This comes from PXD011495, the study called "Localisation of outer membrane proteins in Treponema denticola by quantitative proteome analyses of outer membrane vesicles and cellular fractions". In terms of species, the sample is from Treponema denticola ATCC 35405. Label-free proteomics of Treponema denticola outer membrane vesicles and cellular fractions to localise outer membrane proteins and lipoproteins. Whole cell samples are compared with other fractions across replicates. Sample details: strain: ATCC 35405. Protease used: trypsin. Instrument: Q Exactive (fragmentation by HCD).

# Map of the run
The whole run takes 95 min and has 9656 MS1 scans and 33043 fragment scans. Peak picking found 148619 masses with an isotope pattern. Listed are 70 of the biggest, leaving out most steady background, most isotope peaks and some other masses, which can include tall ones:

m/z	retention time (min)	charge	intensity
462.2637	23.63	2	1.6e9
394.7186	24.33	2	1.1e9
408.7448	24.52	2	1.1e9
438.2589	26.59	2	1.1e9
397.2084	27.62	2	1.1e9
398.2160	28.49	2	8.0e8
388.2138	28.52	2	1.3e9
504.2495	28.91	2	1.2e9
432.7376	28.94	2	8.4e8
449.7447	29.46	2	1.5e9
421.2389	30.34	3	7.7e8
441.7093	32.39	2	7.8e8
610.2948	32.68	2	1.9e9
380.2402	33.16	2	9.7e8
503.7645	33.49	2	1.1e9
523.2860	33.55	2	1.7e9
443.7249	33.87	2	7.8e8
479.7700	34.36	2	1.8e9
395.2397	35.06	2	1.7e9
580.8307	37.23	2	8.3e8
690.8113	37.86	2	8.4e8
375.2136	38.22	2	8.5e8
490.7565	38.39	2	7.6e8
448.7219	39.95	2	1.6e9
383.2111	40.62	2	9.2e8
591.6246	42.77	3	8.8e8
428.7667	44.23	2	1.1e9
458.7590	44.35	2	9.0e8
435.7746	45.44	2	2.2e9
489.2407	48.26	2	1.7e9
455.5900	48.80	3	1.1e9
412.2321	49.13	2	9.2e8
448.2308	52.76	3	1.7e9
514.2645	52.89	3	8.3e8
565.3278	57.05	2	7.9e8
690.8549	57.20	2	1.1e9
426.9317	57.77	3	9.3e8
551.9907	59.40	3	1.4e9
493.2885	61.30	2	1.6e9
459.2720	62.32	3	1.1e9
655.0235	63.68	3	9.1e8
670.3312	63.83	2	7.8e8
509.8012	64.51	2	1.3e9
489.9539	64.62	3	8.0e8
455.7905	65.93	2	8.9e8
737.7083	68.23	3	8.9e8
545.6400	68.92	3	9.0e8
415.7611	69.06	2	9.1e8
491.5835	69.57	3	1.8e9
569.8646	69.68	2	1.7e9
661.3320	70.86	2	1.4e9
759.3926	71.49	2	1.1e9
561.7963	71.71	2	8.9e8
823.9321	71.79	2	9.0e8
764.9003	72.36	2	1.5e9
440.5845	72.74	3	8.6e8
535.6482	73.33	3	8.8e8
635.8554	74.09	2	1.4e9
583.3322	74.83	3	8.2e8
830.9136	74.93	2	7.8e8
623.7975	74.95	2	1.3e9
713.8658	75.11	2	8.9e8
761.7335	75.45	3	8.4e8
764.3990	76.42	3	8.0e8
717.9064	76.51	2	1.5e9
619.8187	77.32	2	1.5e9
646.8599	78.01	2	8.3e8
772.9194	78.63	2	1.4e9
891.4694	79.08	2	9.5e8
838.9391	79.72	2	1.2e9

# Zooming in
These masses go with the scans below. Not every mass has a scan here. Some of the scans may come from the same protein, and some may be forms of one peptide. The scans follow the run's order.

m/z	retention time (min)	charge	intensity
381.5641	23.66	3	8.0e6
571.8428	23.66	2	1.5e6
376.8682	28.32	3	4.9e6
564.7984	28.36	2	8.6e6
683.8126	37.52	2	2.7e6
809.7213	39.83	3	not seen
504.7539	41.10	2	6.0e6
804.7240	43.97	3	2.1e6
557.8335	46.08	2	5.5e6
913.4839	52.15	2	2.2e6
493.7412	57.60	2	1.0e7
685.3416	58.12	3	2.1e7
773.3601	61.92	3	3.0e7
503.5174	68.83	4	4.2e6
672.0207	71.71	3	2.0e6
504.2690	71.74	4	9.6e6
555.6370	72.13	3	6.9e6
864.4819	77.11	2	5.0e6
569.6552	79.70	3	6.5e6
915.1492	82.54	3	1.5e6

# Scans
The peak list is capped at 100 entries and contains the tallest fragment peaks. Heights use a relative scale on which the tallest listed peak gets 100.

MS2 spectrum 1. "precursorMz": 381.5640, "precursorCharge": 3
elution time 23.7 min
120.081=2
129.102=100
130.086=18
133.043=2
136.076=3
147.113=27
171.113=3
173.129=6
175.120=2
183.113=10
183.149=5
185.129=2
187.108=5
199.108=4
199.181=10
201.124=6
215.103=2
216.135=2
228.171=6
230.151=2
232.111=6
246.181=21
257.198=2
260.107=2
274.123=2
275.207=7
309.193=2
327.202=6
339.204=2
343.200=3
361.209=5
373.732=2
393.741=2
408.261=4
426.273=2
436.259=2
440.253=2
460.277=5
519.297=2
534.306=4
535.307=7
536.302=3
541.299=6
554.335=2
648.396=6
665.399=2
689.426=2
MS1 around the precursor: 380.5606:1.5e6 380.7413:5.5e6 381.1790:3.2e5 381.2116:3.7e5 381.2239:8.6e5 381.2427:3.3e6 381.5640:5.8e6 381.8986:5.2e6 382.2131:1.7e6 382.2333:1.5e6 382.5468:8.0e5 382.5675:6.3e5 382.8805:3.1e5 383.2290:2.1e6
Explained peaks:
m/z 129.102: y1-H2O
m/z 130.086: y1-NH3
m/z 147.113: y1
m/z 201.124: a2
m/z 228.171: y2-H2O
m/z 246.181: y2
m/z 309.193: int. KPT-H2O
m/z 327.202: int. KPT
m/z 339.204: b3-H2O
m/z 343.200: y3-H2O
m/z 361.209: y3
m/z 393.741: y7(2+)
m/z 426.273: int. VKPT
m/z 436.259: b4-H2O
m/z 440.253: b8-H2O(2+)
m/z 460.277: y4
m/z 541.299: int. PTKVD
m/z 665.399: b6-H2O
m/z 689.426: y6
Rank 1: EVKPTKVDVK
Conf.: 98%
Close rivals: none
Source protein: type II site-specific deoxyribonuclease (tdeIIIR, Q73P88)

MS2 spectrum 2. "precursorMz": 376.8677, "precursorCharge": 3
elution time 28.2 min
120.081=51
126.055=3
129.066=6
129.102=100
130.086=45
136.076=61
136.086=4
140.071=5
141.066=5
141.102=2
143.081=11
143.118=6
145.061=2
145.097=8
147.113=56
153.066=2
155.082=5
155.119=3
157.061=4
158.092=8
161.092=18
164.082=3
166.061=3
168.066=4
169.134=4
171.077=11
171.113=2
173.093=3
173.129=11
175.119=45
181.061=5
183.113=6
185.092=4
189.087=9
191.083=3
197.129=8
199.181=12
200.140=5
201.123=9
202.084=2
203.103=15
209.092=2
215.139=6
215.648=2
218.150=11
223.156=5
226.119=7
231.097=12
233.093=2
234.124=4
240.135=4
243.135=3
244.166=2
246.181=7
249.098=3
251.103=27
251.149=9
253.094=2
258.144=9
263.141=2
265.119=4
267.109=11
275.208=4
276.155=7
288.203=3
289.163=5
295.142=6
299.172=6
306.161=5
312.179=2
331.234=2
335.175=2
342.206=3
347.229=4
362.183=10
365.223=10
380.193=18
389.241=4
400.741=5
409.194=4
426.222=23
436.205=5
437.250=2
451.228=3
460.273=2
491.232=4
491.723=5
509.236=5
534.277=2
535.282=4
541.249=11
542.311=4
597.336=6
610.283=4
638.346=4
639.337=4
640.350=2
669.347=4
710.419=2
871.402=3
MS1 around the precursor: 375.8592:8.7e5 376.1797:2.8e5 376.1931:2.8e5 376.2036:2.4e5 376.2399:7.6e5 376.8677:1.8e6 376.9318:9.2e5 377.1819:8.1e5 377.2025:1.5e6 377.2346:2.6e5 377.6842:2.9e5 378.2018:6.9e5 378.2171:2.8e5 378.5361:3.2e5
Explained peaks:
m/z 129.102: y1-H2O
m/z 130.086: y1-NH3
m/z 147.113: y1
m/z 161.092: a2
m/z 171.077: b2-H2O
m/z 189.087: b2
m/z 200.140: y2-H2O
m/z 201.123: y2-NH3
m/z 218.150: y2
m/z 299.172: y5(2+)
m/z 331.234: y3
m/z 460.273: y4
m/z 597.336: y5
m/z 710.419: y6
Rank 1: TSTELHEIAK
Conf.: 99%
Close rivals: none
Source protein: OmpA family protein (TDE_2148, Q73KR9)
Probably co-isolated: LLDYESDKDHNR [z=4] - y1 175.119, y2 289.163, y3 426.222, y4 541.249, y5 669.347, y7 871.402

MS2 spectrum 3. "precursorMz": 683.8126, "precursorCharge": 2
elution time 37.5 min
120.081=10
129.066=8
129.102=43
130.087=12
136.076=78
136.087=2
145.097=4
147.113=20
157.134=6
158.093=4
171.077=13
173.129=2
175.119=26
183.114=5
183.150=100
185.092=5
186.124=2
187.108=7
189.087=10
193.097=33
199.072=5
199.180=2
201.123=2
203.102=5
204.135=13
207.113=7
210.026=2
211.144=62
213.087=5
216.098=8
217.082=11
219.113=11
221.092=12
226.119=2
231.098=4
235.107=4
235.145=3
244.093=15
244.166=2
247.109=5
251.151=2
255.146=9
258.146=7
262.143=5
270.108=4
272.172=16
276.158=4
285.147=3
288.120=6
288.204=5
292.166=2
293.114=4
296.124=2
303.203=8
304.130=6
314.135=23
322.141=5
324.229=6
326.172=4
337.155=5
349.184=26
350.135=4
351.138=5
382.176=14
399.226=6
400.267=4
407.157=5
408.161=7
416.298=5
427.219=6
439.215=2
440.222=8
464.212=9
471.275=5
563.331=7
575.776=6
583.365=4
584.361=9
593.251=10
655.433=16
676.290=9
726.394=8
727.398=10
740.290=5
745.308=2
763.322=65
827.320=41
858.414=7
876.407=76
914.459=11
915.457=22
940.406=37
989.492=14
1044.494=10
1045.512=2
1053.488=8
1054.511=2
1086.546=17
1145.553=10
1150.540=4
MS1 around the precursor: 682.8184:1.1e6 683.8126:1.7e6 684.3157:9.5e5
Explained peaks:
m/z 158.093: y1-NH3
m/z 175.119: y1
m/z 189.087: a2
m/z 199.072: b2-H2O
m/z 217.082: b2
m/z 296.124: b3-H2O
m/z 314.135: b3
m/z 349.184: y3
m/z 399.226: a4
m/z 427.219: b4
m/z 464.212: y4
m/z 575.776: y10(2+)
m/z 593.251: y5
m/z 676.290: y6-CH4SO
m/z 740.290: y6
m/z 763.322: y7-CH4SO
m/z 827.320: y7
m/z 876.407: y8-CH4SO
m/z 940.406: y8
m/z 989.492: y9-CH4SO
m/z 1053.488: y9
m/z 1086.546: y10-CH4SO
m/z 1150.540: y10
Rank 1: TDPIISM[Oxidation]EDSSR
Conf.: 99%
Close rivals: none
Source protein: OmpA family protein (TDE_2148, Q73KR9)

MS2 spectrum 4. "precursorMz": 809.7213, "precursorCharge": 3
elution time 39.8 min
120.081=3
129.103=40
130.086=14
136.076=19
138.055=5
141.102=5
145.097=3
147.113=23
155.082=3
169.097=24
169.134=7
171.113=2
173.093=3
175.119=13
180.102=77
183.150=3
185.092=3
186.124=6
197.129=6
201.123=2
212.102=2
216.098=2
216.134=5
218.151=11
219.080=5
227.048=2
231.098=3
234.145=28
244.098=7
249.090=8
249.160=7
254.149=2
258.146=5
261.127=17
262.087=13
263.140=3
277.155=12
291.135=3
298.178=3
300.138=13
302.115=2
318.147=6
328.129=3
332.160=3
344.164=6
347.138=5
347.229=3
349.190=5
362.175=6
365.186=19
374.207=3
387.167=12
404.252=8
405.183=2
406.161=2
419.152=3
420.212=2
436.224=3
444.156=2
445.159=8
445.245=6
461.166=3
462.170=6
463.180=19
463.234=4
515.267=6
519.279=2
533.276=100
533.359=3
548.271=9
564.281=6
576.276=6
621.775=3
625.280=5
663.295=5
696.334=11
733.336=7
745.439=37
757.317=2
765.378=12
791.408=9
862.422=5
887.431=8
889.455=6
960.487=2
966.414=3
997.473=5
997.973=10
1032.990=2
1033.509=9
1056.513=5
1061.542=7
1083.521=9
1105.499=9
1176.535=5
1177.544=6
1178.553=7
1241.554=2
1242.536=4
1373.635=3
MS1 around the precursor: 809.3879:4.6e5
Explained peaks:
m/z 129.103: y1-H2O
m/z 130.086: y1-NH3
m/z 136.076: imm Y
m/z 147.113: y1
m/z 197.129: b2-CH4SO
m/z 201.123: y2-NH3
m/z 218.151: y2
m/z 261.127: b2
m/z 298.178: b3-CH4SO
m/z 332.160: y3-NH3
m/z 344.164: b3-H2O
m/z 349.190: y3
m/z 362.175: b3
m/z 463.234: y4
m/z 564.281: y5
m/z 576.276: b11(2+)
m/z 887.431: y17(2+)
m/z 997.473: y19(2+)
m/z 997.973: y19(2+)+i
m/z 1032.990: y20(2+)
m/z 1083.521: y21(2+)
m/z 1105.499: y10
m/z 1176.535: y11
m/z 1177.544: y11+i
m/z 1178.553: y11+2i
Rank 1: IM[Oxidation]TAGYGSTRPVAPSNNETNMAK isolated at M+1
Conf.: 99%
Close rivals: none
Source protein: OmpA family protein (TDE_2148, Q73KR9)

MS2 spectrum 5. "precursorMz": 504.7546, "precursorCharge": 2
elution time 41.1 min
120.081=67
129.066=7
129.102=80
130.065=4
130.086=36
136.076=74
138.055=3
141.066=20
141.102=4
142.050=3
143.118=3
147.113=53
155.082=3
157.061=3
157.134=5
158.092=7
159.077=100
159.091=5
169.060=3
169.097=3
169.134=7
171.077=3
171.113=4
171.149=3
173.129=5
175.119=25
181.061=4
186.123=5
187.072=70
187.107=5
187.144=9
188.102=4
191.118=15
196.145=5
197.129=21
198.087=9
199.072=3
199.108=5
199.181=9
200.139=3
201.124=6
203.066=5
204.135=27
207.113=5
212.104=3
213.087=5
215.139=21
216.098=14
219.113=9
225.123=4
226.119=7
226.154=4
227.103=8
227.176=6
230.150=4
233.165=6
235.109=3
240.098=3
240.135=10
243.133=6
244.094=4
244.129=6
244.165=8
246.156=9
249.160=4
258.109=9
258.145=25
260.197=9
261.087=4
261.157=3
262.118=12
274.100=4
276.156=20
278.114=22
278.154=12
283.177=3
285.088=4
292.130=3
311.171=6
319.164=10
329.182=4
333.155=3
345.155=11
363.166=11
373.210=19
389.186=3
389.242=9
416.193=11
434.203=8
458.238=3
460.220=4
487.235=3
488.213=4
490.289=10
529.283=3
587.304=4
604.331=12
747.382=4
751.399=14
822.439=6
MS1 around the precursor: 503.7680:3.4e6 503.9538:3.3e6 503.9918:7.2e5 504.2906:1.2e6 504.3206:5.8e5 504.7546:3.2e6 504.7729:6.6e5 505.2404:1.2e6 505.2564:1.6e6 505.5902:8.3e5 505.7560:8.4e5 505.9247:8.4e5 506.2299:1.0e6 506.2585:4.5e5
Explained peaks:
m/z 120.081: imm F
m/z 129.102: y1-H2O
m/z 130.086: y1-NH3
m/z 147.113: y1
m/z 159.077: a2
m/z 169.060: b2-H2O
m/z 187.072: b2
m/z 240.098: b3-H2O
m/z 258.109: b3
m/z 258.145: y2-H2O
m/z 276.156: y2
m/z 311.171: int. NTI-H2O
m/z 329.182: int. NTI
m/z 333.155: int. AFN
m/z 345.155: int. FNT-H2O
m/z 363.166: int. FNT
m/z 389.242: y3
m/z 434.203: int. AFNT
m/z 490.289: y4
m/z 587.304: y5-NH3
m/z 604.331: y5
m/z 751.399: y6
m/z 822.439: y7
Rank 1: DAAFNTIEK
Conf.: 99%
Close rivals: none
Source protein: OmpA family protein (TDE_2148, Q73KR9)

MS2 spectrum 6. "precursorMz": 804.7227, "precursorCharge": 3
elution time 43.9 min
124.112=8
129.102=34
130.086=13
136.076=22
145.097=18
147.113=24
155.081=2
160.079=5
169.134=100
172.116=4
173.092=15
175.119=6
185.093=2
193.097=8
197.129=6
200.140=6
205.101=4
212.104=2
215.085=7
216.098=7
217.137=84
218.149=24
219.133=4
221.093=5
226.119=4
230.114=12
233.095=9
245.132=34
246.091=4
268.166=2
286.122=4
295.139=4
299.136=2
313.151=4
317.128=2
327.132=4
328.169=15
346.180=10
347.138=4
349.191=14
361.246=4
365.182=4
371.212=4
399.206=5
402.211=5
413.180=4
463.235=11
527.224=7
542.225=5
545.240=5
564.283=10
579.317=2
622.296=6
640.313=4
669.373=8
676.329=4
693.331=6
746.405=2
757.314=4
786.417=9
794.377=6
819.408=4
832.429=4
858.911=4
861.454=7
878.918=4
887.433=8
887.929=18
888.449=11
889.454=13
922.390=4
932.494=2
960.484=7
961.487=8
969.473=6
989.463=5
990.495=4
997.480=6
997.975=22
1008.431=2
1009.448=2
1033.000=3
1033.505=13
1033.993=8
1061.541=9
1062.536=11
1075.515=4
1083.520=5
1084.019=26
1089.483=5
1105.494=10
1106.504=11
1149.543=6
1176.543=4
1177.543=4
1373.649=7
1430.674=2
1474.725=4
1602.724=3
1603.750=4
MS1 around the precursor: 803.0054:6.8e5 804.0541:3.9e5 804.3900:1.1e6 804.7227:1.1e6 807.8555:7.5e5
Explained peaks:
m/z 129.102: y1-H2O
m/z 130.086: y1-NH3
m/z 136.076: imm Y
m/z 147.113: y1
m/z 200.140: y2-H2O
m/z 212.104: int. TAG-H2O
m/z 217.137: a2
m/z 218.149: y2
m/z 230.114: int. TAG
m/z 245.132: b2
m/z 268.166: int. PVA
m/z 299.136: int. PSN
m/z 317.128: int. NMA
m/z 328.169: b3-H2O
m/z 346.180: b3
m/z 347.138: int. TNM
m/z 349.191: y3
m/z 399.206: b4-H2O
m/z 402.211: int. GSTR
m/z 413.180: int. PSNN
m/z 463.235: y4
m/z 542.225: int. PSNNE
m/z 564.283: y5
m/z 693.331: y6
m/z 858.911: y16(2+)
m/z 878.918: y17-NH3(2+)
m/z 887.433: y17(2+)
m/z 887.929: y17(2+)+i
m/z 997.480: y19(2+)
m/z 997.975: y19(2+)+i
m/z 1008.431: y9
m/z 1033.000: y20(2+)
m/z 1033.505: y20(2+)+i
m/z 1083.520: y21(2+)
m/z 1084.019: y21(2+)+i
m/z 1105.494: y10
m/z 1106.504: y10+i
m/z 1176.543: y11
m/z 1177.543: y11+i
Rank 1: IMTAGYGSTRPVAPSNNETNMAK isolated at M+2
Conf.: 99%
Close rivals: none
Source protein: OmpA family protein (TDE_2148, Q73KR9)

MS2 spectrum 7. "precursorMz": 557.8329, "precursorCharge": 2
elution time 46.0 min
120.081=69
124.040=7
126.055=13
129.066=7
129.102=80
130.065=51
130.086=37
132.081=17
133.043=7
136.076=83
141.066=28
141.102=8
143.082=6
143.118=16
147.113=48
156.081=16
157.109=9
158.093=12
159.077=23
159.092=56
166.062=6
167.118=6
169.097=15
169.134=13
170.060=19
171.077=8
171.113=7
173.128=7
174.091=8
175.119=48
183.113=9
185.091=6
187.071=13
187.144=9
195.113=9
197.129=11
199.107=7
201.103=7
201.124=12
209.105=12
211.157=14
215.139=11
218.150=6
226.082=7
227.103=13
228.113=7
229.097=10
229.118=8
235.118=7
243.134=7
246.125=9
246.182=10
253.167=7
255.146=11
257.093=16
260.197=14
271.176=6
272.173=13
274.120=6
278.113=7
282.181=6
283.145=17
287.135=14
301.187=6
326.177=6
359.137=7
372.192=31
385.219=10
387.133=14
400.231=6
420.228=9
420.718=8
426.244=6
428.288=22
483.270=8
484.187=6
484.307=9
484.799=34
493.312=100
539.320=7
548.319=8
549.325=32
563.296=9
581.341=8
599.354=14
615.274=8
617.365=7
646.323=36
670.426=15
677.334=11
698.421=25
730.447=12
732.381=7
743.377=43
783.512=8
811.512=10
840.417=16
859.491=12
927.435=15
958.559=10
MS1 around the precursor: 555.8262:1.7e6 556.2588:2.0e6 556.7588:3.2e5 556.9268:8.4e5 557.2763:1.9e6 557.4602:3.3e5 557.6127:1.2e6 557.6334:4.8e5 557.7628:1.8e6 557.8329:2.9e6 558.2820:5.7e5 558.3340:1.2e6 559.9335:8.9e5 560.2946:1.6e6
Explained peaks:
m/z 287.135: y2-NH3
m/z 385.219: b3
m/z 484.307: b8(2+)
m/z 549.325: prec-NH3(2+)
m/z 581.341: b5-H2O
m/z 599.354: b5
m/z 617.365: y5
m/z 670.426: a6
m/z 698.421: b6
m/z 730.447: y6
m/z 783.512: a7
m/z 811.512: b7
m/z 859.491: y7
m/z 958.559: y8
Rank 1: RVEITVIRE
Conf.: 90%
Close rivals: none
Source protein: OmpA family protein (TDE_2148, Q73KR9)

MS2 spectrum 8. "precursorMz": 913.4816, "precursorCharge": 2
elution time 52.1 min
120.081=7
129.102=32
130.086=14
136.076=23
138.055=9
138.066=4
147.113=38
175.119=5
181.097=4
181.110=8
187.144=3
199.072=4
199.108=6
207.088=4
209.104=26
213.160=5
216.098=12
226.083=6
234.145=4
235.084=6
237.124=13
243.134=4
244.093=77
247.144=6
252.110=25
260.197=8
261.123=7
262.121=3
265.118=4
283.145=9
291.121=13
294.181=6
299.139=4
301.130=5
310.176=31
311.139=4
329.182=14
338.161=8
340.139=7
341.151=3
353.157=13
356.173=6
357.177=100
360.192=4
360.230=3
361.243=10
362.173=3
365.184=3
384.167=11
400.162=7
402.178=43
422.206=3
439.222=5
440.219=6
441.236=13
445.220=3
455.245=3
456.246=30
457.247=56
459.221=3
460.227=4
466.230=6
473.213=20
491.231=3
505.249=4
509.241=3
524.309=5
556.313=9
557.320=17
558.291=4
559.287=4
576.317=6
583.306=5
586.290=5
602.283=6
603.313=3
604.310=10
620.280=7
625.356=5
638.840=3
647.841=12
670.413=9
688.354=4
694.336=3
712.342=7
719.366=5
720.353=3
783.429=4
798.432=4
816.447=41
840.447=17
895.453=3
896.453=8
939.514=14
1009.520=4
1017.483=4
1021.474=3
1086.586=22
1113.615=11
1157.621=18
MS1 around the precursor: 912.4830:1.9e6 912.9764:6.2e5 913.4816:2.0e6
Explained peaks:
m/z 129.102: y1-H2O
m/z 130.086: y1-NH3
m/z 136.076: imm Y
m/z 147.113: y1
m/z 234.145: y2
m/z 235.084: b2-NH3
m/z 252.110: b2
m/z 353.157: b3
m/z 694.336: b6-H2O
m/z 712.342: b6
m/z 798.432: y8-H2O
m/z 816.447: y8
m/z 1009.520: b9
m/z 1113.615: y11
Rank 1: HNTPYVPSIPPSTTVSK isolated at M+1
Conf.: 50%
Close rivals: none
Source protein: OmpA family protein (TDE_2148, Q73KR9), if the peptide is right

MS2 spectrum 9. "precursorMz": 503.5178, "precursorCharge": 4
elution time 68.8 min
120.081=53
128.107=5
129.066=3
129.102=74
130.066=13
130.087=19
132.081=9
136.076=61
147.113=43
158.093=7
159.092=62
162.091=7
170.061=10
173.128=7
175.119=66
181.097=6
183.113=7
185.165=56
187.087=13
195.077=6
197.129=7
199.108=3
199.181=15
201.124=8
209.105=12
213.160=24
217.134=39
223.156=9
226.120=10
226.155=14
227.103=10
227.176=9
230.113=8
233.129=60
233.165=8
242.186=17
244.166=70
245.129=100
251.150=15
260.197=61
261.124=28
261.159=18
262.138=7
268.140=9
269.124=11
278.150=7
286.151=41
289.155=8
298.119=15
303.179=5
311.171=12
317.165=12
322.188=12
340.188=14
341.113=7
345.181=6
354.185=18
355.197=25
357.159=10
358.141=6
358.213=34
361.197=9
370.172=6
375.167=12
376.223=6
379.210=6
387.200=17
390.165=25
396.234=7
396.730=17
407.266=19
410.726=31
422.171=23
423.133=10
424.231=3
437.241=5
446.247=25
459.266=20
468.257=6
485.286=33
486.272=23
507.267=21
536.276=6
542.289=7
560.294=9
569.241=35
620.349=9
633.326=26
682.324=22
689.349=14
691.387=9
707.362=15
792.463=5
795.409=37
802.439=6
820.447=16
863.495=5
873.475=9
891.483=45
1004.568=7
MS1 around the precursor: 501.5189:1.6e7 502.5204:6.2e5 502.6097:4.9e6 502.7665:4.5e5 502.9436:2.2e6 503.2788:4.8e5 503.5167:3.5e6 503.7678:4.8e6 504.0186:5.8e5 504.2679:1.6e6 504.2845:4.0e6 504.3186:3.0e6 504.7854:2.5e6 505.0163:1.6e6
Explained peaks:
m/z 120.081: imm F
m/z 129.102: y1-H2O
m/z 130.087: y1-NH3
m/z 136.076: imm Y
m/z 147.113: y1
m/z 209.105: b2
m/z 226.155: y2-H2O
m/z 244.166: y2
m/z 317.165: y5(2+)
m/z 322.188: b3
m/z 345.181: b6-H2O(2+)
m/z 354.185: b6(2+)
m/z 355.197: y3-H2O
m/z 375.167: int. PYN
m/z 390.165: int. PYE
m/z 410.726: b7(2+)
m/z 437.241: b8-H2O(2+)
m/z 446.247: b8(2+)
m/z 536.276: y4
m/z 542.289: b5-H2O
m/z 560.294: b5
m/z 633.326: y5
m/z 689.349: b6-H2O
m/z 707.362: b6
m/z 802.439: b7-H2O
m/z 820.447: b7
m/z 863.495: a8
m/z 873.475: b8-H2O
m/z 891.483: b8
m/z 1004.568: b9
Rank 1: AHIHTFLAIPYNPYEPK
Conf.: 99%
Close rivals: none
Source protein: type II site-specific deoxyribonuclease (tdeIIIR, Q73P88)

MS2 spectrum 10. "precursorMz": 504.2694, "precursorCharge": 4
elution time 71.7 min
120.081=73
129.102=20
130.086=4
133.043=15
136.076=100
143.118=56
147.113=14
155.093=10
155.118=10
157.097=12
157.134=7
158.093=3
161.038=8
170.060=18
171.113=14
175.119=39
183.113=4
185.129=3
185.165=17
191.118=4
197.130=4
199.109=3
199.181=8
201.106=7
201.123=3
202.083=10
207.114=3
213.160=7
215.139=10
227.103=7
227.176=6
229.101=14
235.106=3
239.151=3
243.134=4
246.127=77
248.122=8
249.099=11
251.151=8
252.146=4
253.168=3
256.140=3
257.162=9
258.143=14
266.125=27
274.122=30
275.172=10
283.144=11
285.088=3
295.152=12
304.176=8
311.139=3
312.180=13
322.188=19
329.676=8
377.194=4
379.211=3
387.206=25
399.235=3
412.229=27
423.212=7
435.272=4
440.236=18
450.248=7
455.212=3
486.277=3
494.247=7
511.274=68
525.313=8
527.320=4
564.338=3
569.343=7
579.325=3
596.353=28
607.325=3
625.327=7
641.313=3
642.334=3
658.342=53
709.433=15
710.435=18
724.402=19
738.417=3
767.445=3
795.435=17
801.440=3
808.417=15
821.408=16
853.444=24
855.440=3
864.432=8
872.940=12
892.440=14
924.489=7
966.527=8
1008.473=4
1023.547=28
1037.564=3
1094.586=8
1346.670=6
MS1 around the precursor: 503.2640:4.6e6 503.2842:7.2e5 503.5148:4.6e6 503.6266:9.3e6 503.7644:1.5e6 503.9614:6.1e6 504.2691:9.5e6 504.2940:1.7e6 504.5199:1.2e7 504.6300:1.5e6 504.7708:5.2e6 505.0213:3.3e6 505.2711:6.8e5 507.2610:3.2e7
Explained peaks:
m/z 120.081: imm F
m/z 129.102: a2
m/z 136.076: imm Y
m/z 157.097: b2
m/z 158.093: y1-NH3
m/z 175.119: y1
m/z 256.140: y4(2+)
m/z 295.152: y2-NH3
m/z 312.180: y2
m/z 329.676: y5(2+)
m/z 399.235: int. ELR
m/z 423.212: y3-NH3
m/z 440.236: y3
m/z 455.212: int. PEID
m/z 494.247: y4-NH3
m/z 511.274: y4
m/z 641.313: y5-NH3
m/z 658.342: y5
m/z 808.417: y13(2+)
m/z 821.408: y6
m/z 864.432: y14-NH3(2+)
m/z 872.940: y14(2+)
m/z 892.440: y7
m/z 1346.670: y11
Rank 1: VGIELRPEIDAYFAQHR
Conf.: 99%
Close rivals: none
Source protein: type II site-specific deoxyribonuclease (tdeIIIR, Q73P88)
Probably co-isolated: C[Carbamidomethyl]LIVSNLLAIHQK [z=3] - y1 147.113, b2 274.122, y2 275.172, b3 387.206, y3 412.229, b4 486.277, y4 525.313, y5 596.353, y6 709.433

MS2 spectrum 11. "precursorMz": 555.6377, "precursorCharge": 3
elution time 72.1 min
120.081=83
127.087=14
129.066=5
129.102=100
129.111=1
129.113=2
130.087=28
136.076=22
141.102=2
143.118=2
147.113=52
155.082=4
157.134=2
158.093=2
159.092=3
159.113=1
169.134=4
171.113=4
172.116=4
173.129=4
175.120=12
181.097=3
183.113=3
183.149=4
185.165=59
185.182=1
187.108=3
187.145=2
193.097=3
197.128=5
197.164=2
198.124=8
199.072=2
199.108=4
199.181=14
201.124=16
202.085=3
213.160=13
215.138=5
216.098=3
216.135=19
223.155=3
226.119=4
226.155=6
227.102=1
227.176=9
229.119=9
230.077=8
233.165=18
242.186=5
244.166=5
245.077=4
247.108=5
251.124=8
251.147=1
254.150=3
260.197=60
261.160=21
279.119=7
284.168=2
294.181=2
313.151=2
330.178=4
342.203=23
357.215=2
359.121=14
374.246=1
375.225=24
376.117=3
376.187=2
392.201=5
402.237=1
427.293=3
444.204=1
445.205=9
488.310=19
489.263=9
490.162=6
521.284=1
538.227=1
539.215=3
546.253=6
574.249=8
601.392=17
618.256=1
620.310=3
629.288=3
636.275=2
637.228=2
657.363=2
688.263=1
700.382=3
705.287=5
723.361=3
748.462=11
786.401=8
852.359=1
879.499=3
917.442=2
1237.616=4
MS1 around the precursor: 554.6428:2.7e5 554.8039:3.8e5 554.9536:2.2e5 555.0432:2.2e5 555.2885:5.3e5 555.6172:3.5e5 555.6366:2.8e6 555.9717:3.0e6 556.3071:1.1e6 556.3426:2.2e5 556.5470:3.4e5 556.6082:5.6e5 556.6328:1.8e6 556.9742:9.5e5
Explained peaks:
m/z 120.081: imm F
m/z 129.102: y1-H2O
m/z 130.087: y1-NH3
m/z 147.113: y1
m/z 159.113: int. VS-CO
m/z 185.165: a2
m/z 187.108: int. VS
m/z 198.124: int. SK-H2O
m/z 199.181: int. LI-CO
m/z 201.124: int. ID-CO
m/z 202.085: int. ND-CO
m/z 213.160: b2
m/z 216.135: int. SK
m/z 227.176: int. LI
m/z 229.119: int. ID
m/z 230.077: int. ND
m/z 233.165: int. FL-CO
m/z 242.186: y2-H2O
m/z 245.077: int. DE
m/z 251.124: int. MF-CO
m/z 260.197: y2
m/z 261.160: int. FL
m/z 279.119: int. MF
m/z 330.178: int. SKN
m/z 342.203: int. LID
m/z 357.215: y3-H2O
m/z 359.121: int. NDE
m/z 374.246: int. FLI
m/z 375.225: y3
m/z 376.117: int. DEM
m/z 392.201: int. MFL
m/z 445.205: int. SKND
m/z 488.310: y4
m/z 490.162: int. NDEM
m/z 601.392: y5
m/z 657.363: b6
m/z 748.462: y6
m/z 786.401: b7
m/z 879.499: y7
m/z 917.442: b8
m/z 1237.616: y10
Rank 1: LVSKNDEMFLIDIK
Conf.: 99%
Close rivals: none
Source protein: type II site-specific deoxyribonuclease (tdeIIIR, Q73P88)

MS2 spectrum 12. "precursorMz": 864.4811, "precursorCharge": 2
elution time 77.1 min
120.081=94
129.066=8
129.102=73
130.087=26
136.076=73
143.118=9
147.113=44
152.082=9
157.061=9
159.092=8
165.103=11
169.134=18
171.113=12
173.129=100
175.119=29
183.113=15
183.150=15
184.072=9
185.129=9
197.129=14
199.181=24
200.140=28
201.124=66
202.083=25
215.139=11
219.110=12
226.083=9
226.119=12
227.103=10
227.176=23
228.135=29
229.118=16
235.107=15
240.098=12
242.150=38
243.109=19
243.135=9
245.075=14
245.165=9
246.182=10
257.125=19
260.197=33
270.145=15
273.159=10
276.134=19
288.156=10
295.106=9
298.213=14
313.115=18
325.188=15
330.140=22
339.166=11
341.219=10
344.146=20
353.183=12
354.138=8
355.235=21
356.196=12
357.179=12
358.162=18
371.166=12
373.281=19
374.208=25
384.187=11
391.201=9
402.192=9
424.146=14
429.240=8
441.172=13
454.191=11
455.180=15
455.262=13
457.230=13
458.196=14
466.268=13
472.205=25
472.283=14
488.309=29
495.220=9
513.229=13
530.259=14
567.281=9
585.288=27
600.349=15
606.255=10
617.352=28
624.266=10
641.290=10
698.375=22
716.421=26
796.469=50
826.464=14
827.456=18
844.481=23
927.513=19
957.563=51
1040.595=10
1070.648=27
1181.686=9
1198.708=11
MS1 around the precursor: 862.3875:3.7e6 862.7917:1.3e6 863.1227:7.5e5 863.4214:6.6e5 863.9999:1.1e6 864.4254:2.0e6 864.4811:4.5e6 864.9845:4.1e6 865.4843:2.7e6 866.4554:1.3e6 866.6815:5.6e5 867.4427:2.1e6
Explained peaks:
m/z 129.102: y1-H2O
m/z 130.087: y1-NH3
m/z 147.113: y1
m/z 173.129: a2
m/z 183.113: b2-H2O
m/z 201.124: b2
m/z 260.197: y2
m/z 270.145: b3-H2O
m/z 288.156: b3
m/z 330.140: int. SNQ
m/z 339.166: int. QVE-H2O
m/z 341.219: int. IQV
m/z 344.146: int. VED
m/z 355.235: int. QII
m/z 357.179: int. QVE
m/z 358.162: int. EDI
m/z 371.166: int. NQQ
m/z 373.281: y3
m/z 384.187: b4-H2O
m/z 457.230: int. VEDI
m/z 472.205: int. QVED
m/z 488.309: y4
m/z 513.229: b5-NH3
m/z 530.259: b5
m/z 617.352: y5
m/z 641.290: b6-NH3
m/z 716.421: y6
m/z 826.464: y7-H2O
m/z 827.456: y7-NH3
m/z 844.481: y7
m/z 957.563: y8
m/z 1070.648: y9
m/z 1181.686: y10-NH3
m/z 1198.708: y10
Rank 1: SLSNQQIIQVEDILK
Conf.: 99%
Close rivals: none
Source protein: type II site-specific deoxyribonuclease (tdeIIIR, Q73P88)

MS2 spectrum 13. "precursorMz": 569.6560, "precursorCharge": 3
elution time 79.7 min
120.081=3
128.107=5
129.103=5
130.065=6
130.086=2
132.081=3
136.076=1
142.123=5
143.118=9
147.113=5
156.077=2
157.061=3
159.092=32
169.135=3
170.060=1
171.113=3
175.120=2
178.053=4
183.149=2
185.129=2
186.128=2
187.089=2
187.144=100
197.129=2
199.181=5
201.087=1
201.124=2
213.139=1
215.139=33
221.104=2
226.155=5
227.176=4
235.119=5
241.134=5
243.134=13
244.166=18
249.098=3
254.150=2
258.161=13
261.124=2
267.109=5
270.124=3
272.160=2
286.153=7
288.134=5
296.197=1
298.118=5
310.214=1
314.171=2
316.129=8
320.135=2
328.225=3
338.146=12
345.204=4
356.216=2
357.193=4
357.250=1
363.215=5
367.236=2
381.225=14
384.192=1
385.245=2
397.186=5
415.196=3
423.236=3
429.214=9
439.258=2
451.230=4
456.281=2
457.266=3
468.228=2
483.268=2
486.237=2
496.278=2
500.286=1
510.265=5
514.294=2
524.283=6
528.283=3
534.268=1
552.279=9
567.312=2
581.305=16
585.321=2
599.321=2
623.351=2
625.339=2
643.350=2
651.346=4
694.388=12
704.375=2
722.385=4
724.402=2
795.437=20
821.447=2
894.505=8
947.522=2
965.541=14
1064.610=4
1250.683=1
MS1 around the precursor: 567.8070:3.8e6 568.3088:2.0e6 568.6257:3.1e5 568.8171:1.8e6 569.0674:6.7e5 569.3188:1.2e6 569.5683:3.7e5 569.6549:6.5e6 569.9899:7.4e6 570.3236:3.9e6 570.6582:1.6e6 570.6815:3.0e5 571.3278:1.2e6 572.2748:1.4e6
Explained peaks:
m/z 129.103: y1-H2O
m/z 130.086: y1-NH3
m/z 143.118: int. VA-CO
m/z 147.113: y1
m/z 159.092: imm W
m/z 171.113: int. VA
m/z 185.129: int. LA
m/z 187.144: a2
m/z 197.129: b2-H2O
m/z 199.181: int. LL-CO
m/z 201.087: int. AE
m/z 201.124: int. VT
m/z 215.139: b2
m/z 226.155: y2-H2O
m/z 227.176: int. LL
m/z 235.119: int. HP
m/z 243.134: int. LE
m/z 244.166: y2
m/z 249.098: int. EH-H2O
m/z 254.150: int. AVT-H2O
m/z 258.161: int. WV-CO
m/z 267.109: int. EH
m/z 272.160: int. AVT
m/z 286.153: int. WV
m/z 288.134: int. EW-CO
m/z 298.118: int. EW-H2O
m/z 310.214: b3-H2O
m/z 314.171: int. LAE
m/z 316.129: int. EW
m/z 320.135: int. AEH-H2O
m/z 328.225: b3
m/z 338.146: int. AEH
m/z 356.216: int. LLE
m/z 357.193: int. WVA
m/z 363.215: y3-H2O
m/z 381.225: y3
m/z 385.245: int. AVTL
m/z 397.186: int. EWV-H2O
m/z 415.196: int. EWV
m/z 429.214: int. LEW
m/z 439.258: b4-H2O
m/z 451.230: int. LAEH
m/z 457.266: b4
m/z 486.237: int. EWVA
m/z 510.265: y4
m/z 528.283: int. LEWV
m/z 581.305: y5
m/z 625.339: b5-H2O
m/z 643.350: b5
m/z 694.388: y6
m/z 724.402: b6-H2O
m/z 795.437: y7
m/z 894.505: y8
m/z 965.541: y9
m/z 1064.610: y10
m/z 1250.683: y11
Rank 1: TLLEWVAVTLAEHPK
Conf.: 99%
Close rivals: none
Source protein: type II site-specific deoxyribonuclease (tdeIIIR, Q73P88)

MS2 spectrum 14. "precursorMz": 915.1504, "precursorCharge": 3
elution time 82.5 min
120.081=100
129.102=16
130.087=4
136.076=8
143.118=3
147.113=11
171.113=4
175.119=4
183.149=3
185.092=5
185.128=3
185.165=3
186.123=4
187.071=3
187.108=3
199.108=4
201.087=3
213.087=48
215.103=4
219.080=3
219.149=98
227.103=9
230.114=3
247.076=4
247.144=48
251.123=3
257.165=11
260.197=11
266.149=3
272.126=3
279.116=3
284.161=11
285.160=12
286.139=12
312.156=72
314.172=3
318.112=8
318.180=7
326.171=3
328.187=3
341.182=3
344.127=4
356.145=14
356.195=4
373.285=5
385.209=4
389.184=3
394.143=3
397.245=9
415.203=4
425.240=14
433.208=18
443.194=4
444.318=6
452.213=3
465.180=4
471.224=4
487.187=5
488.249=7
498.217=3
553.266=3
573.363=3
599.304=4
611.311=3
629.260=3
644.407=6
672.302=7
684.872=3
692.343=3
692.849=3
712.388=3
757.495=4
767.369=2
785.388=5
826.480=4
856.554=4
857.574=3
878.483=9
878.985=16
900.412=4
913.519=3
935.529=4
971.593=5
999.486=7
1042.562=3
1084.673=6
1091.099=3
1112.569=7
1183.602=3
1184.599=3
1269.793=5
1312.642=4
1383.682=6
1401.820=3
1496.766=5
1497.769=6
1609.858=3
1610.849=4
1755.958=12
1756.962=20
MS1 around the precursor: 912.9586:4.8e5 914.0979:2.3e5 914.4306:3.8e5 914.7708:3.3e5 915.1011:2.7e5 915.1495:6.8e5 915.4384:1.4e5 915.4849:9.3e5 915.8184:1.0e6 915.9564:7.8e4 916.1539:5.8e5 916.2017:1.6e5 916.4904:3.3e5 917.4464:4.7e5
Explained peaks:
m/z 120.081: imm F
m/z 129.102: y1-H2O
m/z 130.087: y1-NH3
m/z 143.118: int. VA-CO
m/z 147.113: y1
m/z 171.113: int. VA
m/z 185.092: int. PD-CO
m/z 185.128: int. IA
m/z 186.123: int. GK
m/z 187.071: int. AD
m/z 187.108: int. DV-CO
m/z 199.108: int. PE-CO
m/z 201.087: int. AE
m/z 213.087: int. PD
m/z 215.103: int. DV
m/z 219.080: int. DM-CO
m/z 219.149: a2
m/z 227.103: int. PE
m/z 247.076: int. DM
m/z 247.144: b2
m/z 260.197: y2
m/z 272.126: int. AEA
m/z 286.139: int. VAD
m/z 312.156: int. PDV
m/z 314.172: int. IAE
m/z 318.112: int. ADM
m/z 318.180: b3
m/z 328.187: int. DVL
m/z 344.127: int. DMP
m/z 356.145: int. PEE
m/z 373.285: y3
m/z 385.209: int. IAEA
m/z 415.203: b4-H2O
m/z 425.240: int. PDVL
m/z 433.208: b4
m/z 443.194: int. MPDV
m/z 444.318: y4
m/z 487.187: int. PEEM
m/z 573.363: y5
m/z 644.407: y6
m/z 672.302: int. PEEMGK
m/z 856.554: y8
m/z 878.483: y16(2+)
m/z 878.985: y16(2+)+i
m/z 1084.673: y10
m/z 1269.793: y12
m/z 1755.958: y16
m/z 1756.962: y16+i
Rank 1: FVADMPDVLPEEMGKIDVIAEALLK
Conf.: 99%
Close rivals: none
Source protein: OmpA family protein (TDE_2148, Q73KR9)

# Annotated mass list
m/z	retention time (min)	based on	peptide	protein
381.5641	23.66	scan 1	EVKPTKVDVK	tdeIIIR
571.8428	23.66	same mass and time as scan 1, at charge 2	EVKPTKVDVK	tdeIIIR
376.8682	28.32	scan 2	TSTELHEIAK	OmpA family protein (Q73KR9)
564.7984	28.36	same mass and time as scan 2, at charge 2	TSTELHEIAK	OmpA family protein (Q73KR9)
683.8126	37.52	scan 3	TDPIISM[Oxidation]EDSSR	OmpA family protein (Q73KR9)
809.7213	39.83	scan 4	IM[Oxidation]TAGYGSTRPVAPSNNETNMAK isolated at M+1	OmpA family protein (Q73KR9)
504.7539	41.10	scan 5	DAAFNTIEK	OmpA family protein (Q73KR9)
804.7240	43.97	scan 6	IMTAGYGSTRPVAPSNNETNMAK isolated at M+2	OmpA family protein (Q73KR9)
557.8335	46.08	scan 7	RVEITVIRE	OmpA family protein (Q73KR9)
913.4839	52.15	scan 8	HNTPYVPSIPPSTTVSK isolated at M+1 (only a guess)	OmpA family protein (Q73KR9), if the peptide is right
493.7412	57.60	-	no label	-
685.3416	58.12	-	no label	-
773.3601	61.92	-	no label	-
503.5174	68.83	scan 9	AHIHTFLAIPYNPYEPK	tdeIIIR
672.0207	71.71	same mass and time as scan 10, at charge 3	VGIELRPEIDAYFAQHR	tdeIIIR
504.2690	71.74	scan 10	VGIELRPEIDAYFAQHR	tdeIIIR
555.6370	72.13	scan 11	LVSKNDEMFLIDIK	tdeIIIR
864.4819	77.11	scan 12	SLSNQQIIQVEDILK	tdeIIIR
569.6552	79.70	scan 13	TLLEWVAVTLAEHPK	tdeIIIR
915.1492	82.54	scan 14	FVADMPDVLPEEMGKIDVIAEALLK	OmpA family protein (Q73KR9)

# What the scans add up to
- Scans 1, 9, 10, 11, 12 and 13: 6 peptides of type II site-specific deoxyribonuclease (tdeIIIR, Q73P88). These scans cover residues 2-16, 130-153, 168-199 and 242-258 of its 258 residues.
- Scans 2, 3, 4, 5, 6, 7 and 14: 6 peptides of OmpA family protein (TDE_2148, Q73KR9). These scans cover residues 71-79, 139-148, 259-270, 345-369, 416-438 and 441-449 of its 449 residues. Scan 8 may belong here too.